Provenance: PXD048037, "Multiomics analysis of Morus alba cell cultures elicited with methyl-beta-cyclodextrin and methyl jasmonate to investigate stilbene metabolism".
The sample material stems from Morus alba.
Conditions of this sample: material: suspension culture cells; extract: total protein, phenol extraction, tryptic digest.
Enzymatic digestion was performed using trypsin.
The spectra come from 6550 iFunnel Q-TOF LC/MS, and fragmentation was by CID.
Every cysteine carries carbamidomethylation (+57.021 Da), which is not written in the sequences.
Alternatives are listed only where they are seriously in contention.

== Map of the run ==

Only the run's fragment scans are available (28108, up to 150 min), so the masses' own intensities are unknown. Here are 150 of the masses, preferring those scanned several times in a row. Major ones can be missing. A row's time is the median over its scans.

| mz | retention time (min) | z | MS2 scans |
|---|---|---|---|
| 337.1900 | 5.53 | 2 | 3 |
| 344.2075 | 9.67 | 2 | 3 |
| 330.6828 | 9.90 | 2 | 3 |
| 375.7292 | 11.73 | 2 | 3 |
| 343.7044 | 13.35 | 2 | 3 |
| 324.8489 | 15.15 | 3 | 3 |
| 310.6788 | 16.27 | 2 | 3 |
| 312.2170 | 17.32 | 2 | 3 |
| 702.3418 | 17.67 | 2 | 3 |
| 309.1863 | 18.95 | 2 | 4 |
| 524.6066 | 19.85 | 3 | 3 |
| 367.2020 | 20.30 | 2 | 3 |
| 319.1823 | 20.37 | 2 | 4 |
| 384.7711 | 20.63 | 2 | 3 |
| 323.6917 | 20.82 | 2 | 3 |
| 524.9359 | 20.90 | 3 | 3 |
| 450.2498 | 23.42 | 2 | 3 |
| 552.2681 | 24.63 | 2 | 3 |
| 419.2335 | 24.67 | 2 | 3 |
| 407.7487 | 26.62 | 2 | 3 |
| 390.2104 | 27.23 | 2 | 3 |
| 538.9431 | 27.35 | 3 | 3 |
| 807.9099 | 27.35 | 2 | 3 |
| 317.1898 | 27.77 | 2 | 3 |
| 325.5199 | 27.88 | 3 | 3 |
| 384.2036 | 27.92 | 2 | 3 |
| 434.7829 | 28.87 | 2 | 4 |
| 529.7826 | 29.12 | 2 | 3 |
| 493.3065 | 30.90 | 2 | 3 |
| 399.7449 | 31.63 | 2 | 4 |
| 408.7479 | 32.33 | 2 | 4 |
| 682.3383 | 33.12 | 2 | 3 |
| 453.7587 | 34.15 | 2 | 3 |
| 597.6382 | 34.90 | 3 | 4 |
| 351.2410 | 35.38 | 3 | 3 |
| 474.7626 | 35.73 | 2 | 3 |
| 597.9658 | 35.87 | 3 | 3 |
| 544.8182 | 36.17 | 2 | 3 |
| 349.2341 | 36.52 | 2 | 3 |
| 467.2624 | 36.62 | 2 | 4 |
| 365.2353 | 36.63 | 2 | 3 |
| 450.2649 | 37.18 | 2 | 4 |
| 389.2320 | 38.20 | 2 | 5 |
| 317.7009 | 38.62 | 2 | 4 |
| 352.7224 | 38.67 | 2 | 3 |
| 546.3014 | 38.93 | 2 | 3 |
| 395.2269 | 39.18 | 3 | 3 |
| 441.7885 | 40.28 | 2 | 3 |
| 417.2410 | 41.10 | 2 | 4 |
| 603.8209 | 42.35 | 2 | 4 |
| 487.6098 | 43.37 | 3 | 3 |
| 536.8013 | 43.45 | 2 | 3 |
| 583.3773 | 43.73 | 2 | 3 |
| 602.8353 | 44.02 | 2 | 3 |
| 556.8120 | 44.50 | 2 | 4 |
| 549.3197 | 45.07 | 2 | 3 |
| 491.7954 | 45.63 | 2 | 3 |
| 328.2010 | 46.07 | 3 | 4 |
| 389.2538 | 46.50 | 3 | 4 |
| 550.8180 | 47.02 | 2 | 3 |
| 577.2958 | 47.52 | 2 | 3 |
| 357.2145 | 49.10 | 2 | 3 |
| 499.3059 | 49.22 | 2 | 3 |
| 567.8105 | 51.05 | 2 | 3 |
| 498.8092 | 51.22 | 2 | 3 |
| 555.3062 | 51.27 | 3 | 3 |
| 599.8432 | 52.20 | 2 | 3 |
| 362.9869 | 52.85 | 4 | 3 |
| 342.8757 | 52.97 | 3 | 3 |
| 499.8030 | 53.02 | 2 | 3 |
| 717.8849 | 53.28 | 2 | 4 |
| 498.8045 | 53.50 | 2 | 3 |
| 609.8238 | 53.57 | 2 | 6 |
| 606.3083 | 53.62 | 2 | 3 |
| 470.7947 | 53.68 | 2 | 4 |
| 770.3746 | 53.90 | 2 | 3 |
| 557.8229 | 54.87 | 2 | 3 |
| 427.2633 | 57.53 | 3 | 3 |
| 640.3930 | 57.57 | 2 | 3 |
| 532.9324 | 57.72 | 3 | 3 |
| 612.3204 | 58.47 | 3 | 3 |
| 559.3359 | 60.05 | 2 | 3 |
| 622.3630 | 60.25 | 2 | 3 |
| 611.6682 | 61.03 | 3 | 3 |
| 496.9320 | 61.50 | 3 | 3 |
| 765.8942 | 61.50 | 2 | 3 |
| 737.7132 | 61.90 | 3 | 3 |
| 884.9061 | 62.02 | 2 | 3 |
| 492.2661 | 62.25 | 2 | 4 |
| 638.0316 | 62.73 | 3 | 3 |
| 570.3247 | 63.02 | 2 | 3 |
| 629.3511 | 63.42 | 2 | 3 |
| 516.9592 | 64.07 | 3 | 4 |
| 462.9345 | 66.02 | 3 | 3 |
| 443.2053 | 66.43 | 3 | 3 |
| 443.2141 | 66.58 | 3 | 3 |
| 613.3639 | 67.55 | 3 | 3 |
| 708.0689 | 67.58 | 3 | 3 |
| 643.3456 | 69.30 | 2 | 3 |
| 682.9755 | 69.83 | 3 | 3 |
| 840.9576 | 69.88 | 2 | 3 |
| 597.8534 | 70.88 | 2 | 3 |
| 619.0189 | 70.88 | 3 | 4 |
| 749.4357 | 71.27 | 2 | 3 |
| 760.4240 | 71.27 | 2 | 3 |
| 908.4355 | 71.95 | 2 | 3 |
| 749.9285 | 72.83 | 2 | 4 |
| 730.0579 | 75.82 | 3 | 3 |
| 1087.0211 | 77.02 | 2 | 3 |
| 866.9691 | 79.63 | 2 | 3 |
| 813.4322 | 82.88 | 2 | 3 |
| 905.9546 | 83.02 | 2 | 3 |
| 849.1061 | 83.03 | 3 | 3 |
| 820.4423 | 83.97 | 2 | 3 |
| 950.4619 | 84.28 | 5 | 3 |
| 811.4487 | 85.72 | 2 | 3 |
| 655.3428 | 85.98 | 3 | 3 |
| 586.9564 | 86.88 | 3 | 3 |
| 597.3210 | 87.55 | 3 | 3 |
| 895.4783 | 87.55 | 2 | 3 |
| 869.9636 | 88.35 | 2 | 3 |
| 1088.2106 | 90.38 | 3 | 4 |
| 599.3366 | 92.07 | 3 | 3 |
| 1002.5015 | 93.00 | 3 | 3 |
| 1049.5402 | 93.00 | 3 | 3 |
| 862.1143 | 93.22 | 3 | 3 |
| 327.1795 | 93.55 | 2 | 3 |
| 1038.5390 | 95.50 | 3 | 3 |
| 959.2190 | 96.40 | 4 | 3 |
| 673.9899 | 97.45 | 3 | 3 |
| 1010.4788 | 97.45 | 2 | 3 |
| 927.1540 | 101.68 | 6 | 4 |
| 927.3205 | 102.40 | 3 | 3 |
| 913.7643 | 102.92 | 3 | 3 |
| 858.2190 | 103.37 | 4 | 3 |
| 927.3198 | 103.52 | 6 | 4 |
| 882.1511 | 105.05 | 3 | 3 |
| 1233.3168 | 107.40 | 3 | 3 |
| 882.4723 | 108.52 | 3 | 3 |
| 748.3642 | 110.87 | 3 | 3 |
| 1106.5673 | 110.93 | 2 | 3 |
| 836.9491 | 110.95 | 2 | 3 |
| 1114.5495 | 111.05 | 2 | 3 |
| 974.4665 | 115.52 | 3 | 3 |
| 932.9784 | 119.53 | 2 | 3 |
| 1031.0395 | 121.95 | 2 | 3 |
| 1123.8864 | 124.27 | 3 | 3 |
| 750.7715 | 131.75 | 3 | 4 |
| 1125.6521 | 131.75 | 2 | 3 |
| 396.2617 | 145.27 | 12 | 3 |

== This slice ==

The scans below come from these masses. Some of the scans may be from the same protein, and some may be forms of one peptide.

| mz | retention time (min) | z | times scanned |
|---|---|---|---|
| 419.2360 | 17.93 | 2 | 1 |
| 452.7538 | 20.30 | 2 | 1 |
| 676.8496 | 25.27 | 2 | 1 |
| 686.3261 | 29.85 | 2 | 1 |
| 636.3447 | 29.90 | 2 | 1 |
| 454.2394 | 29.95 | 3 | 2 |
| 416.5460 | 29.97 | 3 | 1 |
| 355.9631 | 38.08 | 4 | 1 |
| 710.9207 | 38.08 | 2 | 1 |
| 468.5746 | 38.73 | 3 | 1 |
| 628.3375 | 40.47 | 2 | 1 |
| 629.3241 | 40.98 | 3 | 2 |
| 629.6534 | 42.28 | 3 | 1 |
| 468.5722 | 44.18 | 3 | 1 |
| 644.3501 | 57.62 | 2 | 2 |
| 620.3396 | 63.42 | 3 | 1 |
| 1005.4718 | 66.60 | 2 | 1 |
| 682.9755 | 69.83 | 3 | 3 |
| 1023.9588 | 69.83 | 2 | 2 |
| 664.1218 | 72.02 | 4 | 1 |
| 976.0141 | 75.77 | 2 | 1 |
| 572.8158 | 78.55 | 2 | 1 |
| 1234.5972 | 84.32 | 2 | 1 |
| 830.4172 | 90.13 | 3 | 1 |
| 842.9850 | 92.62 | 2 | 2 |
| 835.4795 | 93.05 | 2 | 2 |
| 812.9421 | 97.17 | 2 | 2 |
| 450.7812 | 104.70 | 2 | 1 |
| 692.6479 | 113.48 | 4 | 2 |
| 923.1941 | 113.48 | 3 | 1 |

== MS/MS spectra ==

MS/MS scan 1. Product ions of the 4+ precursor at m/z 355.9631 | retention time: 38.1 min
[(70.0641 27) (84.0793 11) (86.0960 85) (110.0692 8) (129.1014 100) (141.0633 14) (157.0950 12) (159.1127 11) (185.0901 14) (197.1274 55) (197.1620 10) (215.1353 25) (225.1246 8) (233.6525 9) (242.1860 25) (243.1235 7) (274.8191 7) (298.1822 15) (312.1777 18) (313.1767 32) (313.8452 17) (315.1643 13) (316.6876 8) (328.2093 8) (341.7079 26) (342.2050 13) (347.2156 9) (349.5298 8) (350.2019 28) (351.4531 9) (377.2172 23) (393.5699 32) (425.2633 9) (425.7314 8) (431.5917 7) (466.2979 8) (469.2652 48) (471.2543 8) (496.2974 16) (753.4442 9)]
Fragment assignments: 312.1777 [y2]; 425.2633 [y3]; 496.2974 [y4]; 298.1822 [y5^2]; 341.7079 [y6^2]; 753.4442 [y7]; 377.2172 [y7^2]; 469.2652 [y9^2]; 313.1767 [y9^3]; 393.5699 [y11^3]; 225.1246 [b2-H2O]; 466.2979 [b4-H2O]; 233.6525 [b4-H2O^2]; 215.1353 [a2]; 351.4531 [p-H2O^4]; 157.0950 [int. PS-CO]; 185.0901 [int. PS]; 242.1860 [int. LK]; 70.0641 [immonium P]; 84.0793 [immonium K-NH3]; 86.0960 [immonium L/I]; 110.0692 [immonium H]
Best candidate: ELLKPSASVALHR (99%)

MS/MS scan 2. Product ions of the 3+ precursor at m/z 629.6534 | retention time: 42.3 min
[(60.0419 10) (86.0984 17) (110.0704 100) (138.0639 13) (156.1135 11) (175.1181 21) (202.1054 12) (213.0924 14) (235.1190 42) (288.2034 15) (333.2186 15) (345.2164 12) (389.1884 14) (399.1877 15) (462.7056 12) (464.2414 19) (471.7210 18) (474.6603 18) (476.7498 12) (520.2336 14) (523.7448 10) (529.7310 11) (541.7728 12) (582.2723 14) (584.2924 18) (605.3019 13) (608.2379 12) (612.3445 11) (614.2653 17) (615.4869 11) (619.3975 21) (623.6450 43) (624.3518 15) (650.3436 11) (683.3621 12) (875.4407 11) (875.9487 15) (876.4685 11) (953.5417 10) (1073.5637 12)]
Fragment assignments: 175.1181 [y1]; 1073.5637 [y11]; 875.4407 [y17^2]; 235.1190 [b2]; 471.7210 [b9^2]; 464.2414 [y9-H2O^2]; 520.2336 [b10-H2O^2]; 623.6450 [p-H2O^3]; 86.0984 [immonium L/I]; 110.0704 [immonium H]; 875.9487 [y17^2 iso1]
Best candidate: HPEELAHGAN[Deamidated]SGLDIAVR (40%)

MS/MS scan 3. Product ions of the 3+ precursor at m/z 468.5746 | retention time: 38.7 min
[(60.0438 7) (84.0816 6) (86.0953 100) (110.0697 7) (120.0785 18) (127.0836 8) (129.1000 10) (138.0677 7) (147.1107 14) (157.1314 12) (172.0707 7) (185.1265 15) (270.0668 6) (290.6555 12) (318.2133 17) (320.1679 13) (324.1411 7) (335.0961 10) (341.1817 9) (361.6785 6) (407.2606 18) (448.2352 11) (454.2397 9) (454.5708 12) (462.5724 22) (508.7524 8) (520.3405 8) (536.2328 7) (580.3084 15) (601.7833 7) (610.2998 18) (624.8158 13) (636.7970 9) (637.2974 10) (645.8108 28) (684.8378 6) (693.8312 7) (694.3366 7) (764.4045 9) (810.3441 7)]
Fragment assignments: 147.1107 [y1]; 318.2133 [y2]; 580.3084 [y4]; 290.6555 [y4^2]; 341.1817 [y5^2]; 610.2998 [y10^2]; 645.8108 [y11^2]; 185.1265 [b2]; 129.1000 [y1-H2O]; 508.7524 [y9-NH3^2]; 601.7833 [y10-NH3^2]; 636.7970 [y11-H2O^2]; 637.2974 [y11-NH3^2]; 157.1314 [a2]; 462.5724 [p-H2O^3]; 60.0438 [immonium S]; 84.0816 [immonium K-NH3]; 86.0953 [immonium L/I]; 110.0697 [immonium H]; 120.0785 [immonium F]
Best candidate: LAWHSAGTFDK[Carbamyl]K (85%); alternatively LAWHSAGTFDKK[Carbamyl] (5%)
Too few site-determining ions to place the modification firmly.

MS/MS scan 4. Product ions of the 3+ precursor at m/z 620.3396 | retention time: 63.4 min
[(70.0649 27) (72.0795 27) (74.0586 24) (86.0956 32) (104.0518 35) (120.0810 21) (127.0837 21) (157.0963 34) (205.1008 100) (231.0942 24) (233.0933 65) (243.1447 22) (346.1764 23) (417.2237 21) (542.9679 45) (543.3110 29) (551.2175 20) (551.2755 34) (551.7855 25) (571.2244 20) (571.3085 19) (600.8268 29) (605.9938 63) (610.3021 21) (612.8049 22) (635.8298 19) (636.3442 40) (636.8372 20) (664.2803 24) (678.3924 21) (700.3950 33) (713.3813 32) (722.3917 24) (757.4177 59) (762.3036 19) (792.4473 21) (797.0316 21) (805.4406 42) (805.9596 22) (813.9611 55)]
Fragment assignments: 678.3924 [y6]; 600.8268 [y11^2]; 636.3442 [y12^2]; 757.4177 [y14^2]; 813.9611 [y15^2]; 233.0933 [b2]; 346.1764 [b3]; 417.2237 [b4]; 713.3813 [y13-NH3^2]; 805.4406 [y15-NH3^2]; 74.0586 [a1]; 205.1008 [a2]; 243.1447 [int. AK[Carbamyl]]; 72.0795 [immonium V]; 86.0956 [immonium L/I]; 104.0518 [immonium M]; 120.0810 [immonium F]
Best candidate: TMLAK[Carbamyl]AVANHTTAAFIR (35%)

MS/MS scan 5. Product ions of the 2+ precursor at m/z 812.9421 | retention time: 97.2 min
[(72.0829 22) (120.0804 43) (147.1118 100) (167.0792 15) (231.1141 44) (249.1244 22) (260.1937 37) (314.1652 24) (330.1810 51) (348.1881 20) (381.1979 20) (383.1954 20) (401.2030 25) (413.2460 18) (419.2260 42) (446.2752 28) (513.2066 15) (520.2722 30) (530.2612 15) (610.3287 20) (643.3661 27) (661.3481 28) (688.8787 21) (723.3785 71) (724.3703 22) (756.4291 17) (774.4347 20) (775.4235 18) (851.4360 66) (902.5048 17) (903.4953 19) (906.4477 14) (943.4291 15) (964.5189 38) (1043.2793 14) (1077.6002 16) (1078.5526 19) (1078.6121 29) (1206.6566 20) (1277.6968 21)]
Fragment assignments: 147.1118 [y1]; 260.1937 [y2]; 446.2752 [y3]; 723.3785 [y6]; 851.4360 [y7]; 964.5189 [y8]; 1077.6002 [y9]; 1206.6566 [y10]; 1277.6968 [y11]; 688.8787 [y12^2]; 249.1244 [b2]; 348.1881 [b3]; 419.2260 [b4]; 661.3481 [b6]; 774.4347 [b7]; 902.5048 [b8]; 231.1141 [b2-H2O]; 330.1810 [b3-H2O]; 530.2612 [b5-H2O]; 756.4291 [b7-H2O]; 401.2030 [int. TVAE]; 72.0829 [immonium V]; 120.0804 [immonium F]
Best candidate: FTVAELIQGGYWLK (99%)

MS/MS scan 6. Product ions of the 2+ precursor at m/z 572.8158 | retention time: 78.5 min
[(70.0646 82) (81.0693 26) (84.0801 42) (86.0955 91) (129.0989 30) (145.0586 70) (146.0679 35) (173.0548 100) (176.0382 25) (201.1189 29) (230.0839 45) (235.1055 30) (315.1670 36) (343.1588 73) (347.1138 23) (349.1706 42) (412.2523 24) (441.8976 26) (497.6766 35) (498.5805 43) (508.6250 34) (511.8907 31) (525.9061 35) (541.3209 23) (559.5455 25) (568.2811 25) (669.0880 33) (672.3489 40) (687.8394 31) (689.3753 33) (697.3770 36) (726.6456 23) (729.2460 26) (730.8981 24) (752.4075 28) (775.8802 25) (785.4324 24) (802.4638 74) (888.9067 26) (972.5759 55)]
Fragment assignments: 349.1706 [y3]; 689.3753 [y6]; 802.4638 [y7]; 972.5759 [y9]; 173.0548 [b1]; 343.1588 [b3]; 697.3770 [b6]; 672.3489 [y6-NH3]; 785.4324 [y7-NH3]; 145.0586 [a1]; 315.1670 [a3]; 412.2523 [int. GLLQ]; 84.0801 [immonium K-NH3]; 86.0955 [immonium L/I]
Best candidate: [Carbamyl]-EGLLQLVSDK (90%)

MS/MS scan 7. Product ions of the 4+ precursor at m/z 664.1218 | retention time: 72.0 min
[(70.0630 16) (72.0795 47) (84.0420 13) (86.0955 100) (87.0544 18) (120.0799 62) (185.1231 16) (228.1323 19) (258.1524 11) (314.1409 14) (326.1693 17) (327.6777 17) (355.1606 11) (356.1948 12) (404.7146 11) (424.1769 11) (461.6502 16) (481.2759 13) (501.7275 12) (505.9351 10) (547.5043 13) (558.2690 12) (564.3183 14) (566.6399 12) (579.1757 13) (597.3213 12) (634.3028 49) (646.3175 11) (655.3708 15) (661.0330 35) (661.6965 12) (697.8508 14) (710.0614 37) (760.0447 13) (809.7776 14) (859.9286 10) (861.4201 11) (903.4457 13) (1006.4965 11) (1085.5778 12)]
Fragment assignments: no ion series assigned
Best candidate: no confident match

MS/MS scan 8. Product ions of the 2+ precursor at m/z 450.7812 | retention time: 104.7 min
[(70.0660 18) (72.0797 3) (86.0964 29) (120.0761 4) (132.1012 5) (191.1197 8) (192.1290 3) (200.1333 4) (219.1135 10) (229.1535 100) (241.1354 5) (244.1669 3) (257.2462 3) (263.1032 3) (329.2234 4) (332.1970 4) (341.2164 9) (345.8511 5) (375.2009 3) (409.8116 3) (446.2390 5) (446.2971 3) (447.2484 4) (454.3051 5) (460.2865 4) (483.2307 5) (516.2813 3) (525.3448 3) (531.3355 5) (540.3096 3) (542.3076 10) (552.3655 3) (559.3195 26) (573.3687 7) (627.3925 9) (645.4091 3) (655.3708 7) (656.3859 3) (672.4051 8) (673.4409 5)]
Fragment assignments: 132.1012 [y1]; 229.1535 [y2]; 219.1135 [b2]; 332.1970 [b3]; 446.2390 [b4]; 559.3195 [b5]; 672.4051 [b6]; 655.3708 [b6-NH3]; 191.1197 [a2]; 341.2164 [int. LNL]; 375.2009 [int. FLN]; 70.0660 [immonium P]; 86.0964 [immonium L/I]
Best candidate: AFLNLIPL (99%)

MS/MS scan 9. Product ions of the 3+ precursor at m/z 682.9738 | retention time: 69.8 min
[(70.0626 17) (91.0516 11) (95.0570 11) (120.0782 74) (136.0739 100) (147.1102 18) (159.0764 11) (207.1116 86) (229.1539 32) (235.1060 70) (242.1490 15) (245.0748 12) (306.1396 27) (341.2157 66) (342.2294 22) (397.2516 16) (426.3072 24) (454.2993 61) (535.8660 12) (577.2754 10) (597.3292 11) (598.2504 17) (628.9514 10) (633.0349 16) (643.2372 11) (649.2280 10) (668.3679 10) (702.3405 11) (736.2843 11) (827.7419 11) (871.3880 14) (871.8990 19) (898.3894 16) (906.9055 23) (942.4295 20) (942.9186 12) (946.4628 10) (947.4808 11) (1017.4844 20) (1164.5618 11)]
Fragment assignments: 147.1102 [y1]; 397.2516 [y3]; 597.3292 [y5]; 668.3679 [y6]; 946.4628 [y8]; 1017.4844 [y9]; 1164.5618 [y10]; 871.3880 [y15^2]; 906.9055 [y16^2]; 942.4295 [y17^2]; 235.1060 [b2]; 306.1396 [b3]; 736.2843 [b7]; 898.3894 [y16-NH3^2]; 207.1116 [a2]; 245.0748 [int. DE]; 120.0782 [immonium F]; 136.0739 [immonium Y]
Best candidate: YAADEDAFFADYAEAHLK (99%)

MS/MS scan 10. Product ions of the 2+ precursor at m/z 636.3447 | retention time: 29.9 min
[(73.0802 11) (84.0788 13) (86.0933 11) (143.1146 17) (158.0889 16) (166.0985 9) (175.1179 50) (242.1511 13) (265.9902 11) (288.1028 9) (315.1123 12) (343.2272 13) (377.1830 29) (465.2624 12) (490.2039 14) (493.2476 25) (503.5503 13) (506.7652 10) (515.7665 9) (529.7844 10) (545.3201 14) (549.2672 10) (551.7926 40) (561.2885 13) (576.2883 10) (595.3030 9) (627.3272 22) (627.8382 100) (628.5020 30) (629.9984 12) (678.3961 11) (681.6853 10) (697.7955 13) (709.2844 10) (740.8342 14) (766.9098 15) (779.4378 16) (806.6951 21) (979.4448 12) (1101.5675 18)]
Fragment assignments: 175.1179 [y1]; 678.3961 [y6]; 779.4378 [y7]; 515.7665 [y9^2]; 1101.5675 [y10]; 242.1511 [b3]; 493.2476 [b5]; 158.0889 [y1-NH3]; 506.7652 [y9-H2O^2]; 576.2883 [b6-H2O]; 143.1146 [a2]; 627.3272 [p-H2O^2]; 627.8382 [p-NH3^2]; 86.0933 [immonium L/I]
Best candidate: AVANHTTAAFIR (90%)

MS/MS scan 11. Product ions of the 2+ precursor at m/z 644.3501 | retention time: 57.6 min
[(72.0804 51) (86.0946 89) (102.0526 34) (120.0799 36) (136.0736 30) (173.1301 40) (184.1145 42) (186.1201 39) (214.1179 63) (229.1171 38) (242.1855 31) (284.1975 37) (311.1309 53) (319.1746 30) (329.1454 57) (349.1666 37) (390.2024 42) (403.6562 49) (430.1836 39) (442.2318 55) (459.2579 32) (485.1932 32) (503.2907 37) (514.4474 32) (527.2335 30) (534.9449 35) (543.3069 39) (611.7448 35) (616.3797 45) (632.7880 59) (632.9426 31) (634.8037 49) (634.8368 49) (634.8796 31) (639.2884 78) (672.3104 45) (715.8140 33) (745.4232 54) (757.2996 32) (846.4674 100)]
Fragment assignments: no ion series assigned
Best candidate: no reliable match

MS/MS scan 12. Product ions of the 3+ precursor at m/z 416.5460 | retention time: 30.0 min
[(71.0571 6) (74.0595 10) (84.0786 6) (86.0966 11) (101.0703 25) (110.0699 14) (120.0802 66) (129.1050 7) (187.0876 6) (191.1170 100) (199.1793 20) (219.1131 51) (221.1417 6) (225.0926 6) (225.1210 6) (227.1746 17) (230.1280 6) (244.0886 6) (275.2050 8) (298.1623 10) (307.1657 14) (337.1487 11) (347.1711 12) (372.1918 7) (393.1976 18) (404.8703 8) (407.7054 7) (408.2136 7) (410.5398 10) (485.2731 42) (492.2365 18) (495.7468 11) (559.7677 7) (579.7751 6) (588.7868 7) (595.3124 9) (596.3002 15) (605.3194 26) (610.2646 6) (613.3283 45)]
Fragment assignments: 74.0595 [y1^2]; 275.2050 [y2]; 495.7468 [y9^2]; 588.7868 [y10^2]; 610.2646 [b6]; 579.7751 [y10-H2O^2]; 230.1280 [a2]; 410.5398 [p-H2O^3]; 492.2365 [int. TFDK]; 84.0786 [immonium K-NH3]; 110.0699 [immonium H]; 120.0802 [immonium F]
Best candidate: AWHSAGTFDKK (40%)

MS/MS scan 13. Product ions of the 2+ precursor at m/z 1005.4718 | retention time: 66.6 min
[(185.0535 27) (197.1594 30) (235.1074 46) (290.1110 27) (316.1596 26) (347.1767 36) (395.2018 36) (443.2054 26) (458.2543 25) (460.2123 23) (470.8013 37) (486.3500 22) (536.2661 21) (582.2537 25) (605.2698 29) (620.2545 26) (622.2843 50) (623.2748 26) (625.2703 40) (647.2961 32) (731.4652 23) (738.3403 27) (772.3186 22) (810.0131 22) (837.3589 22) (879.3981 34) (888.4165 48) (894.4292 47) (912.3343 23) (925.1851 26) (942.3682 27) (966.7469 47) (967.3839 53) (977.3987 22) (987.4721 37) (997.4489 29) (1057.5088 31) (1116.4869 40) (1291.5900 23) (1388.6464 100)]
Fragment assignments: 395.2018 [y3]; 738.3403 [y6]; 894.4292 [y8]; 1057.5088 [y9]; 1291.5900 [y11]; 1388.6464 [y12]; 888.4165 [y17^2]; 235.1074 [b2]; 622.2843 [b7]; 1116.4869 [b11]; 879.3981 [y17-H2O^2]; 316.1596 [b3-H2O]; 460.2123 [b5-H2O]
Best candidate: FSVGSGSPYAYGVLDDGYR (90%)

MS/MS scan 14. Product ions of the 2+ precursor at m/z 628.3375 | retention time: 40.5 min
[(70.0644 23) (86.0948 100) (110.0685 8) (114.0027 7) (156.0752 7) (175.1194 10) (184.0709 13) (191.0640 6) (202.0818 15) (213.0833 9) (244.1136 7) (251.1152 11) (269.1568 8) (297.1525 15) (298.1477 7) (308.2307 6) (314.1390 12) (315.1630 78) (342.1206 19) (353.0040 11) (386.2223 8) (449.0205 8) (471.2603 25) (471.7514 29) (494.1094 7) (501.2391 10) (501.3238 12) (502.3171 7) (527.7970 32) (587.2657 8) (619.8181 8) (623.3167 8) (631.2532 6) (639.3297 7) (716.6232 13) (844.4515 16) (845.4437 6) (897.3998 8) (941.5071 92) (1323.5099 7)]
Fragment assignments: 175.1194 [y1]; 501.3238 [y4]; 844.4515 [y7]; 941.5071 [y8]; 471.2603 [y8^2]; 527.7970 [y9^2]; 202.0818 [b2]; 315.1630 [b3]; 184.0709 [b2-H2O]; 297.1525 [b3-H2O]; 619.8181 [p-NH3^2]; 70.0644 [immonium P]; 86.0948 [immonium L/I]
Best candidate: NSLPDEVVVQR (99%)

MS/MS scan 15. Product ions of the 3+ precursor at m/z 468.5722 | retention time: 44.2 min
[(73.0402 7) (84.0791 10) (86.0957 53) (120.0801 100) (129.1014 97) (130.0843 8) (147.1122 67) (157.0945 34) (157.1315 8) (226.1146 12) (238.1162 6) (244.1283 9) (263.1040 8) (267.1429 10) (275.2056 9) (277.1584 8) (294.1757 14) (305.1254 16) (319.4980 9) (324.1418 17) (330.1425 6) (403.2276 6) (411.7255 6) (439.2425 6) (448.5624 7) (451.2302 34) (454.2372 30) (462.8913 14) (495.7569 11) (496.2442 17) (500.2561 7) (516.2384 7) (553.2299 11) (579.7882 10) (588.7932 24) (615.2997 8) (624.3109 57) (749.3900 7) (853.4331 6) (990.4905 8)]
Fragment assignments: 147.1122 [y1]; 275.2056 [y2]; 853.4331 [y8]; 990.4905 [y9]; 495.7569 [y9^2]; 588.7932 [y10^2]; 624.3109 [y11^2]; 157.0945 [b1]; 130.0843 [y1-NH3]; 749.3900 [y7-NH3]; 579.7882 [y10-H2O^2]; 615.2997 [y11-H2O^2]; 129.1014 [a1]; 462.8913 [p-NH3^3]; 244.1283 [int. DK]; 324.1418 [int. WH]; 84.0791 [immonium K-NH3]; 86.0957 [immonium L/I]; 120.0801 [immonium F]
Best candidate: [Carbamyl]-LAWHSAGTFDKK (85%)

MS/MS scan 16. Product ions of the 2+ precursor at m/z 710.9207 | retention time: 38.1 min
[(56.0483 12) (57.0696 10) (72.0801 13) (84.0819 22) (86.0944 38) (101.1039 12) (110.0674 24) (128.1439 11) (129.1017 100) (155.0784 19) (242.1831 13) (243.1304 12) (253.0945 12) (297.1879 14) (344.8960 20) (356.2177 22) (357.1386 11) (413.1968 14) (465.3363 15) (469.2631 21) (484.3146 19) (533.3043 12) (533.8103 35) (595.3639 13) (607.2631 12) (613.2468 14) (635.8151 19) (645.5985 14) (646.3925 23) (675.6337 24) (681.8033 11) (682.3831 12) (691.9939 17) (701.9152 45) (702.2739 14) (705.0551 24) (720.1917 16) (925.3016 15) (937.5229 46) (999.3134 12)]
Fragment assignments: 595.3639 [y5]; 937.5229 [y9]; 469.2631 [y9^2]; 533.3043 [y10^2]; 646.3925 [y12^2]; 243.1304 [b2]; 356.2177 [b3]; 484.3146 [b4]; 701.9152 [p-H2O^2]; 72.0801 [immonium V]; 84.0819 [immonium K-NH3]; 86.0944 [immonium L/I]
Best candidate: ELLKPSASVALHR (90%)

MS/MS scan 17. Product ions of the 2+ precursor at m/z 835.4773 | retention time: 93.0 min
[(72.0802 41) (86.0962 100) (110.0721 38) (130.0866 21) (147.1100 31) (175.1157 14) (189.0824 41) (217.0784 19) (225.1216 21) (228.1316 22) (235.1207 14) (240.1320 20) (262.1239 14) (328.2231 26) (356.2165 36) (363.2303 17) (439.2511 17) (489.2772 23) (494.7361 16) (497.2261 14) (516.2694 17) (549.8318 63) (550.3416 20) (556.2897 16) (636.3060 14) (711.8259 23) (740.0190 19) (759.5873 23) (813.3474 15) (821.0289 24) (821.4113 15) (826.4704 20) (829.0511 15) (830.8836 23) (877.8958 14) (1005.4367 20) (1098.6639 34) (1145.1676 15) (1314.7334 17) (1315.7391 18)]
Fragment assignments: no ion series assigned
Best candidate: none found

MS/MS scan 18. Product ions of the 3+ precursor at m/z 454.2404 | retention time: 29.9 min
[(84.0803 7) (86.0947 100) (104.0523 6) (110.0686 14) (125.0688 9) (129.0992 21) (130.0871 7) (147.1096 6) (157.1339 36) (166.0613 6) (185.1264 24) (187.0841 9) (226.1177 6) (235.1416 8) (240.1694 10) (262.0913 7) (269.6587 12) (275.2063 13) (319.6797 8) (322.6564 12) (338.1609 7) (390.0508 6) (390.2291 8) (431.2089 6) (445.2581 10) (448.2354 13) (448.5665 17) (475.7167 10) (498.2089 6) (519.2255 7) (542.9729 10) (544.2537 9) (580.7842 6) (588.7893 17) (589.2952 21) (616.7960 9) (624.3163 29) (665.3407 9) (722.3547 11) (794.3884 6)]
Compared with scan 15, this peptide measures about 43.00 Da lighter. Shared peaks include scan 15's y1, y2, y10^2 and y11^2.
Fragment assignments: 147.1096 [y1]; 275.2063 [y2]; 390.2291 [y3]; 319.6797 [y5^2]; 588.7893 [y10^2]; 624.3163 [y11^2]; 185.1264 [b2]; 130.0871 [y1-NH3]; 157.1339 [a2]; 448.2354 [p-H2O^3]; 448.5665 [p-NH3^3]; 84.0803 [immonium K-NH3]; 86.0947 [immonium L/I]; 110.0686 [immonium H]; 589.2952 [y10^2 iso1]
Best candidate: LAWHSAGTFDKK (90%)

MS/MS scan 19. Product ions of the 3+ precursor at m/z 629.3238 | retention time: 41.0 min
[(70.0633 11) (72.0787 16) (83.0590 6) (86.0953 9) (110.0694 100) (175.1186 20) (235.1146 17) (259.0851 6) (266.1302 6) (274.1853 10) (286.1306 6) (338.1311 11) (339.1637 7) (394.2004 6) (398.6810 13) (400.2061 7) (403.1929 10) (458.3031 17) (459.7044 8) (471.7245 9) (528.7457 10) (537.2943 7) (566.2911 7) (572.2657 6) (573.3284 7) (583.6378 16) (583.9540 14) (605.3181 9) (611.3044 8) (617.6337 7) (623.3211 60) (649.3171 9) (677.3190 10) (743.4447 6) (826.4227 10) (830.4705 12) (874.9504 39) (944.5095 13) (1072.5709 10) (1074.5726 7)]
Fragment assignments: 175.1186 [y1]; 274.1853 [y2]; 458.3031 [y4]; 573.3284 [y5]; 743.4447 [y7]; 830.4705 [y8]; 944.5095 [y9]; 1072.5709 [y11]; 605.3181 [y12^2]; 826.4227 [y16^2]; 874.9504 [y17^2]; 583.6378 [y17^3]; 235.1146 [b2]; 677.3190 [b6]; 339.1637 [b6^2]; 471.7245 [b9^2]; 528.7457 [b10^2]; 572.2657 [b11^2]; 623.3211 [p-H2O^3]; 70.0633 [immonium P]; 72.0787 [immonium V]; 86.0953 [immonium L/I]; 110.0694 [immonium H]
Best candidate: HPEELAHGANSGLDIAVR (99%)

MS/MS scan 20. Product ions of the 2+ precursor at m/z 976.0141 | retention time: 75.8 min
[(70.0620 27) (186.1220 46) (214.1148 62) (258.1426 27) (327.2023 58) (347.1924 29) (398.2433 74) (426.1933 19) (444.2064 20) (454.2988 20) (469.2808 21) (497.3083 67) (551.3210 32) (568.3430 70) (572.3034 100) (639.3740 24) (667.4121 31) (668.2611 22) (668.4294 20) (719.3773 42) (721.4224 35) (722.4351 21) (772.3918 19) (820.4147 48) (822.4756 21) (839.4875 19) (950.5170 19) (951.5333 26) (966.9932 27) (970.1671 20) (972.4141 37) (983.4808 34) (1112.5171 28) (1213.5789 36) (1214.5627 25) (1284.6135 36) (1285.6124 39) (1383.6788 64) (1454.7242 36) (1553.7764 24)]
Fragment assignments: 347.1924 [y3]; 572.3034 [y5]; 719.3773 [y6]; 820.4147 [y7]; 983.4808 [y8]; 1112.5171 [y9]; 1213.5789 [y10]; 1284.6135 [y11]; 1383.6788 [y12]; 1454.7242 [y13]; 1553.7764 [y14]; 214.1148 [b2]; 327.2023 [b3]; 398.2433 [b4]; 497.3083 [b5]; 568.3430 [b6]; 667.4121 [b7]; 839.4875 [b9]; 258.1426 [y2-H2O]; 551.3210 [b6-NH3]; 721.4224 [b8-NH3]; 822.4756 [b9-NH3]; 950.5170 [b10-H2O]; 951.5333 [b10-NH3]; 186.1220 [a2]; 966.9932 [p-H2O^2]; 1285.6124 [y11 iso1]
Best candidate: NVLAVAVATEYTFPQAEK (99%)

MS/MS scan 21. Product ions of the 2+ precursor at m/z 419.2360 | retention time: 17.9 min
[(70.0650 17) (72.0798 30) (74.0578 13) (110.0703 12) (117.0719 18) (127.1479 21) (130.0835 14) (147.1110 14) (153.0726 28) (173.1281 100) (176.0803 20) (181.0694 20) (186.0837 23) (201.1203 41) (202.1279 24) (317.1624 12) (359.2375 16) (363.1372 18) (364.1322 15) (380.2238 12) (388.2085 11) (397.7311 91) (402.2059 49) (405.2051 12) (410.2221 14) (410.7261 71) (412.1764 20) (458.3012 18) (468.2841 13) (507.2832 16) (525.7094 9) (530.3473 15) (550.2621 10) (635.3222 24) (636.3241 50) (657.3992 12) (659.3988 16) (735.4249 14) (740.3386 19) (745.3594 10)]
Fragment assignments: no ion series assigned
Best candidate: unassigned

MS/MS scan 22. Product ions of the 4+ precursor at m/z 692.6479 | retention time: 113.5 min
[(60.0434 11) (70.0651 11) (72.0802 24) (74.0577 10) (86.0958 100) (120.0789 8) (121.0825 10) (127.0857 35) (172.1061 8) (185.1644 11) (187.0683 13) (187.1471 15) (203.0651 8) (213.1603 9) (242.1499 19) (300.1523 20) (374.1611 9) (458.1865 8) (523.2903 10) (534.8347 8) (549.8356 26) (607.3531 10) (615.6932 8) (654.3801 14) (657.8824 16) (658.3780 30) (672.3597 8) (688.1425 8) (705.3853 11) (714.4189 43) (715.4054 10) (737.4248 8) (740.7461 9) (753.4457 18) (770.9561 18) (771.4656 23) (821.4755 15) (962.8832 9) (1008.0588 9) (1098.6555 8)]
Fragment assignments: 1098.6555 [y9]; 549.8356 [y9^2]; 607.3531 [y10^2]; 657.8824 [y11^2]; 714.4189 [y12^2]; 770.9561 [y13^2]; 821.4755 [y14^2]; 1008.0588 [y17^2]; 187.0683 [b2]; 300.1523 [b3]; 654.3801 [b6]; 753.4457 [b7]; 523.2903 [b5-H2O]; 688.1425 [p-H2O^4]; 185.1644 [int. LV-CO]; 203.0651 [int. SD]; 213.1603 [int. LV]; 242.1499 [int. LQ]; 60.0434 [immonium S]; 70.0651 [immonium P]; 72.0802 [immonium V]; 86.0958 [immonium L/I]; 120.0789 [immonium F]
Best candidate: EGLLQLVSDK[Carbamyl]TLLTDPIFRPLVEK (40%)

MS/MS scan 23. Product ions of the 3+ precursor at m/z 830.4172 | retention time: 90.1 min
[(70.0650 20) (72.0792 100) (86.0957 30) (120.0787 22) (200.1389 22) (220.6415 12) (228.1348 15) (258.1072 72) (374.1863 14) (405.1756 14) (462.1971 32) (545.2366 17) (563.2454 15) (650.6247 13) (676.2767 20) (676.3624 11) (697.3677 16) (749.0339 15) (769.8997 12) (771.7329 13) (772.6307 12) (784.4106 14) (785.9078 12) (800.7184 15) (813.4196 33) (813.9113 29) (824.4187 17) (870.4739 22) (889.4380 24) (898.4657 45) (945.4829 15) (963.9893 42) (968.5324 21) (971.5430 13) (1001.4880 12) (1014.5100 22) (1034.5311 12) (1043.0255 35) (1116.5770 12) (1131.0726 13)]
Fragment assignments: 697.3677 [y7]; 784.4106 [y8]; 968.5324 [y10]; 769.8997 [y15^2]; 813.4196 [y16^2]; 898.4657 [y18^2]; 963.9893 [y19^2]; 1014.5100 [y20^2]; 1043.0255 [y21^2]; 258.1072 [b2]; 405.1756 [b3]; 462.1971 [b4]; 563.2454 [b5]; 545.2366 [b5-H2O]; 676.2767 [b6-H2O]; 72.0792 [immonium V]; 86.0957 [immonium L/I]; 120.0787 [immonium F]
Best candidate: [Carbamyl]-DVFGTMGLSDQDIVALSGGHTLGR (40%)

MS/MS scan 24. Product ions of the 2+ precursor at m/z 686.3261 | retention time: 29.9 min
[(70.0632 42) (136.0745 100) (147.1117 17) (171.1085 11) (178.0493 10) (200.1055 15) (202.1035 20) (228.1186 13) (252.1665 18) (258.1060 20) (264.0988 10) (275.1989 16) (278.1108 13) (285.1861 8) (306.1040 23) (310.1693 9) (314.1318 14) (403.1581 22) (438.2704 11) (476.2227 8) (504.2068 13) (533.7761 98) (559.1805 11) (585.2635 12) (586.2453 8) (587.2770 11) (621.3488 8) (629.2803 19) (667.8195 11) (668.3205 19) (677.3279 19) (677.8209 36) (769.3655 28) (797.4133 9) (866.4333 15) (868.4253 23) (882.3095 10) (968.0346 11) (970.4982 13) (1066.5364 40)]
Fragment assignments: 147.1117 [y1]; 438.2704 [y3]; 769.3655 [y6]; 868.4253 [y7]; 1066.5364 [y9]; 533.7761 [y9^2]; 306.1040 [b2]; 403.1581 [b3]; 504.2068 [b4]; 585.2635 [b5-H2O]; 586.2453 [b5-NH3]; 278.1108 [a2]; 677.3279 [p-H2O^2]; 677.8209 [p-NH3^2]; 70.0632 [immonium P]; 136.0745 [immonium Y]
Best candidate: [Formyl]-NYPTVSEDYKK (85%)

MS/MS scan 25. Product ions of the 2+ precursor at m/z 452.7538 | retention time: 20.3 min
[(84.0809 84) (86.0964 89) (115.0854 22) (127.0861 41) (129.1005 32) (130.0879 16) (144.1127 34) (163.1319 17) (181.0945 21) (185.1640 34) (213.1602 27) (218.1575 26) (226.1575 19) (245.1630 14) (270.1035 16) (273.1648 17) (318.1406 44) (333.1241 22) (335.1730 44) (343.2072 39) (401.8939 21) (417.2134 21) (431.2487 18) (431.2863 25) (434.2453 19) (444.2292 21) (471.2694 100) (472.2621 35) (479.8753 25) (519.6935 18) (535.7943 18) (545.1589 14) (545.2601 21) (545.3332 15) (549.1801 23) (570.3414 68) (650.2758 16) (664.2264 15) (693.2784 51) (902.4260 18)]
Fragment assignments: 343.2072 [y3]; 471.2694 [y5]; 570.3414 [y6]; 335.1730 [b2]; 434.2453 [b3]; 318.1406 [b2-NH3]; 417.2134 [b3-NH3]
Best candidate: YK[Carbamyl]VGAPAR (30%)

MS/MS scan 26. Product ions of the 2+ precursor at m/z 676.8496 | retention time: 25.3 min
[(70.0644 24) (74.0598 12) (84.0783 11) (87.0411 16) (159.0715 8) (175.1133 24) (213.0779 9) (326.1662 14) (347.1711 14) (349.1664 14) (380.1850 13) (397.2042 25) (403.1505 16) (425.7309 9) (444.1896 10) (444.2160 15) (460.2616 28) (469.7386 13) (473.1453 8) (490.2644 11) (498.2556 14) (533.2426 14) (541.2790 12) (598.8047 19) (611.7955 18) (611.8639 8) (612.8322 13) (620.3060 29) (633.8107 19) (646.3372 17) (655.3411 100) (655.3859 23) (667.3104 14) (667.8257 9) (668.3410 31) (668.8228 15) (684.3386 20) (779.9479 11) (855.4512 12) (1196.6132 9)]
Fragment assignments: 684.3386 [y6]; 855.4512 [y7]; 620.3060 [y11^2]; 326.1662 [b3]; 397.2042 [b4]; 498.2556 [b5]; 533.2426 [b10^2]; 667.3104 [y6-NH3]; 469.7386 [y8-H2O^2]; 611.7955 [y11-NH3^2]; 668.3410 [p-NH3^2]; 70.0644 [immonium P]; 74.0598 [immonium T]
Best candidate: LPDATK[Carbamyl]GSDHLR (90%)

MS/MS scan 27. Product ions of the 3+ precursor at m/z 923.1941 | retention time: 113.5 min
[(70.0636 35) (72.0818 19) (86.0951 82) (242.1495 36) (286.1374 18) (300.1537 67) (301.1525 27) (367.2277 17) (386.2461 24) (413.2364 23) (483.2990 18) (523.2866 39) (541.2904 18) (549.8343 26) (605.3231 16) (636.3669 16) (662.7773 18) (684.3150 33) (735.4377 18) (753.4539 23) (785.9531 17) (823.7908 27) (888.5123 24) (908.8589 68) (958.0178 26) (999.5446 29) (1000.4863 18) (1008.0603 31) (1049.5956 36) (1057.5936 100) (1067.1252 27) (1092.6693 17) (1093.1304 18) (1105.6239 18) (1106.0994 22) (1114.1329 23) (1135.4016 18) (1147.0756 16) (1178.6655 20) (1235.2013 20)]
Fragment assignments: 888.5123 [y7]; 549.8343 [y9^2]; 1008.0603 [y17^2]; 1057.5936 [y18^2]; 1114.1329 [y19^2]; 300.1537 [b3]; 413.2364 [b4]; 541.2904 [b5]; 753.4539 [b7]; 999.5446 [y17-NH3^2]; 1105.6239 [y19-NH3^2]; 523.2866 [b5-H2O]; 636.3669 [b6-H2O]; 735.4377 [b7-H2O]; 605.3231 [b11-H2O^2]; 242.1495 [int. LQ]; 70.0636 [immonium P]; 72.0818 [immonium V]; 86.0951 [immonium L/I]
Best candidate: EGLLQLVSDK[Carbamyl]TLLTDPIFRPLVEK (30%)

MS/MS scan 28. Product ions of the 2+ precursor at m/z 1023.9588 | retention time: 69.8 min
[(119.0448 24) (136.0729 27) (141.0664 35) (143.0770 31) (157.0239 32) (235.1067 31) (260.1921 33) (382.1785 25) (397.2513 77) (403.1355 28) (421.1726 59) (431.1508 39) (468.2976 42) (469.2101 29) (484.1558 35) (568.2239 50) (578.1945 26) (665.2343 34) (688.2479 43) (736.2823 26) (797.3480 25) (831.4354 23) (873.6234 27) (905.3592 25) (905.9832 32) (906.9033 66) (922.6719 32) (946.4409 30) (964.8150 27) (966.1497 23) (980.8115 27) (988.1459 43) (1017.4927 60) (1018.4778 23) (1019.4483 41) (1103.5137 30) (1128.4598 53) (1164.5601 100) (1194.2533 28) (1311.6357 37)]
The same neutral mass as scan 9, in a different charge state and at about the same time. The peaks in common include that scan's b2, b7, y3, y9, y10 and y16^2.
Fragment assignments: 260.1921 [y2]; 397.2513 [y3]; 468.2976 [y4]; 831.4354 [y7]; 1017.4927 [y9]; 1164.5601 [y10]; 1311.6357 [y11]; 906.9033 [y16^2]; 235.1067 [b2]; 421.1726 [b4]; 665.2343 [b6]; 736.2823 [b7]; 136.0729 [immonium Y]
Best candidate: YAADEDAFFADYAEAHLK (99%)

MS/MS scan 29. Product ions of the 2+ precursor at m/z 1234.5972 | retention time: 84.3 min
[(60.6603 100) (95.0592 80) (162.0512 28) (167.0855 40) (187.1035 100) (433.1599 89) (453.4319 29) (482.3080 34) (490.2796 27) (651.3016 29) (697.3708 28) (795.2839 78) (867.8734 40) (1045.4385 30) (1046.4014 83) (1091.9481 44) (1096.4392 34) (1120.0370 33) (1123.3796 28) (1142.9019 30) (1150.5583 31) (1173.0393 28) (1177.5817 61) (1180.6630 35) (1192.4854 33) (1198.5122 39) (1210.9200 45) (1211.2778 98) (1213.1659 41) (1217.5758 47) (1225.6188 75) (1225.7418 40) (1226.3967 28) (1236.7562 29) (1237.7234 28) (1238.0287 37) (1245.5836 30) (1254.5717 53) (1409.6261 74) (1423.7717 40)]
Fragment assignments: 697.3708 [y7]; 1180.6630 [y12]; 1423.7717 [y14]; 1045.4385 [b10]
Best candidate: DVFGTMGLSDQDIVALSGGHTLGR + a sodium ion in place of a proton (+21.982 Da) (site open) (40%)

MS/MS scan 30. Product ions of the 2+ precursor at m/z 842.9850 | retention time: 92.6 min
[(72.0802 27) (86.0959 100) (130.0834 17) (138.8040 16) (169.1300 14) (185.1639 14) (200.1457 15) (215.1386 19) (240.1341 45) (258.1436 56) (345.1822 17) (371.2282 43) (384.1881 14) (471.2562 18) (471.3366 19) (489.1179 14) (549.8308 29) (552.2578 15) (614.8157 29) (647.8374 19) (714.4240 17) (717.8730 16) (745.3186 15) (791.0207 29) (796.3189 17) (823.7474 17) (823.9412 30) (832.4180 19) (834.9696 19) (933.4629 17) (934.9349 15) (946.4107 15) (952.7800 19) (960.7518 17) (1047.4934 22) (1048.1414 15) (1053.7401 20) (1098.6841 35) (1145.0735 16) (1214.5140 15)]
Fragment assignments: no ion series assigned
Best candidate: no peptide assigned

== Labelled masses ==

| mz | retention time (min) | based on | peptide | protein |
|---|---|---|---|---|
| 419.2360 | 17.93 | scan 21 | not assigned | - |
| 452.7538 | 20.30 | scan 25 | YK[Carbamyl]VGAPAR (only a guess) | 60S acidic ribosomal protein P0 (W9R644), if the peptide is right |
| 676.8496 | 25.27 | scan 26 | LPDATK[Carbamyl]GSDHLR | APX |
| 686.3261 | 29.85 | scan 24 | [Formyl]-NYPTVSEDYKK | APX |
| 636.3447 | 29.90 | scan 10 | AVANHTTAAFIR | 26S protease regulatory subunit 6B-like protein (W9R6T4) |
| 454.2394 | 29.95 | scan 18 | LAWHSAGTFDKK | APX |
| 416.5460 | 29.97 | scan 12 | AWHSAGTFDKK (only a guess) | APX, if the peptide is right |
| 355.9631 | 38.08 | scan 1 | ELLKPSASVALHR | 26S protease regulatory subunit 6B-like protein (W9R6T4) |
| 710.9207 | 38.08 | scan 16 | ELLKPSASVALHR | 26S protease regulatory subunit 6B-like protein (W9R6T4) |
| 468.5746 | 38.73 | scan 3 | LAWHSAGTFDK[Carbamyl]K (site uncertain) | APX |
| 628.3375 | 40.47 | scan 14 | NSLPDEVVVQR | EIF6 |
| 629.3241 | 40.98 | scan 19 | HPEELAHGANSGLDIAVR | APX |
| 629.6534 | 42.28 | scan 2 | HPEELAHGAN[Deamidated]SGLDIAVR (only a guess) | APX, if the peptide is right |
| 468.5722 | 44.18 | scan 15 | [Carbamyl]-LAWHSAGTFDKK | APX |
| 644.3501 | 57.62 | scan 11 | not assigned | - |
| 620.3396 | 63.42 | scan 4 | TMLAK[Carbamyl]AVANHTTAAFIR (only a guess) | 26S protease regulatory subunit 6B-like protein (W9R6T4), if the peptide is right |
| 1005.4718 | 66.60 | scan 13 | FSVGSGSPYAYGVLDDGYR | Proteasome subunit beta (W9S0E7) |
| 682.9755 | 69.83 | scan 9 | YAADEDAFFADYAEAHLK | APX |
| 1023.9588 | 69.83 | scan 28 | YAADEDAFFADYAEAHLK | APX |
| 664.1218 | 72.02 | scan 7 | not assigned | - |
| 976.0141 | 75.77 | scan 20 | NVLAVAVATEYTFPQAEK | 60S acidic ribosomal protein P0 (W9R644) |
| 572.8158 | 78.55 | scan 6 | [Carbamyl]-EGLLQLVSDK | APX |
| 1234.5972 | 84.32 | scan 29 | DVFGTMGLSDQDIVALSGGHTLGR with a sodium ion in place of a proton (+21.982 Da); the site is not settled (only a guess) | APX, if the peptide is right |
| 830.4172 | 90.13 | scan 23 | [Carbamyl]-DVFGTMGLSDQDIVALSGGHTLGR (only a guess) | APX, if the peptide is right |
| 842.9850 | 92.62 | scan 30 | not assigned | - |
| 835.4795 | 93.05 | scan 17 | not assigned | - |
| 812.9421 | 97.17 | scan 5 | FTVAELIQGGYWLK | Pectinesterase (W9S4J9) |
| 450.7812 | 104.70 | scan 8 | AFLNLIPL | 60S acidic ribosomal protein P0 (W9R644) |
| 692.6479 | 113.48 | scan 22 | EGLLQLVSDK[Carbamyl]TLLTDPIFRPLVEK (only a guess) | APX, if the peptide is right |
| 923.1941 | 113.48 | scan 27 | EGLLQLVSDK[Carbamyl]TLLTDPIFRPLVEK (only a guess) | APX, if the peptide is right |

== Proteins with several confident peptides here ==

- Scans 1, 10 and 16: 2 peptides of 26S protease regulatory subunit 6B-like protein (L484_018812, W9R6T4, Morus notabilis). These scans cover residues 124-136 and 220-231 of its 397 residues. Scan 4 may belong here too.
- Scans 3, 6, 9, 15, 18, 19, 24, 26 and 28: 6 peptides of L-ascorbate peroxidase (APX, A0A2P1EDR3, Morus alba). These scans cover residues 4-14, 39-50, 62-79, 131-142, 199-208 and 223-240 of its 249 residues. Scans 2, 12, 22, 23, 27 and 29 may belong here too.
- Scans 8 and 20: 2 peptides of 60S acidic ribosomal protein P0 (L484_026391, W9R644, Morus notabilis). These scans cover residues 77-84 and 250-267 of its 320 residues. Scan 25 may belong here too.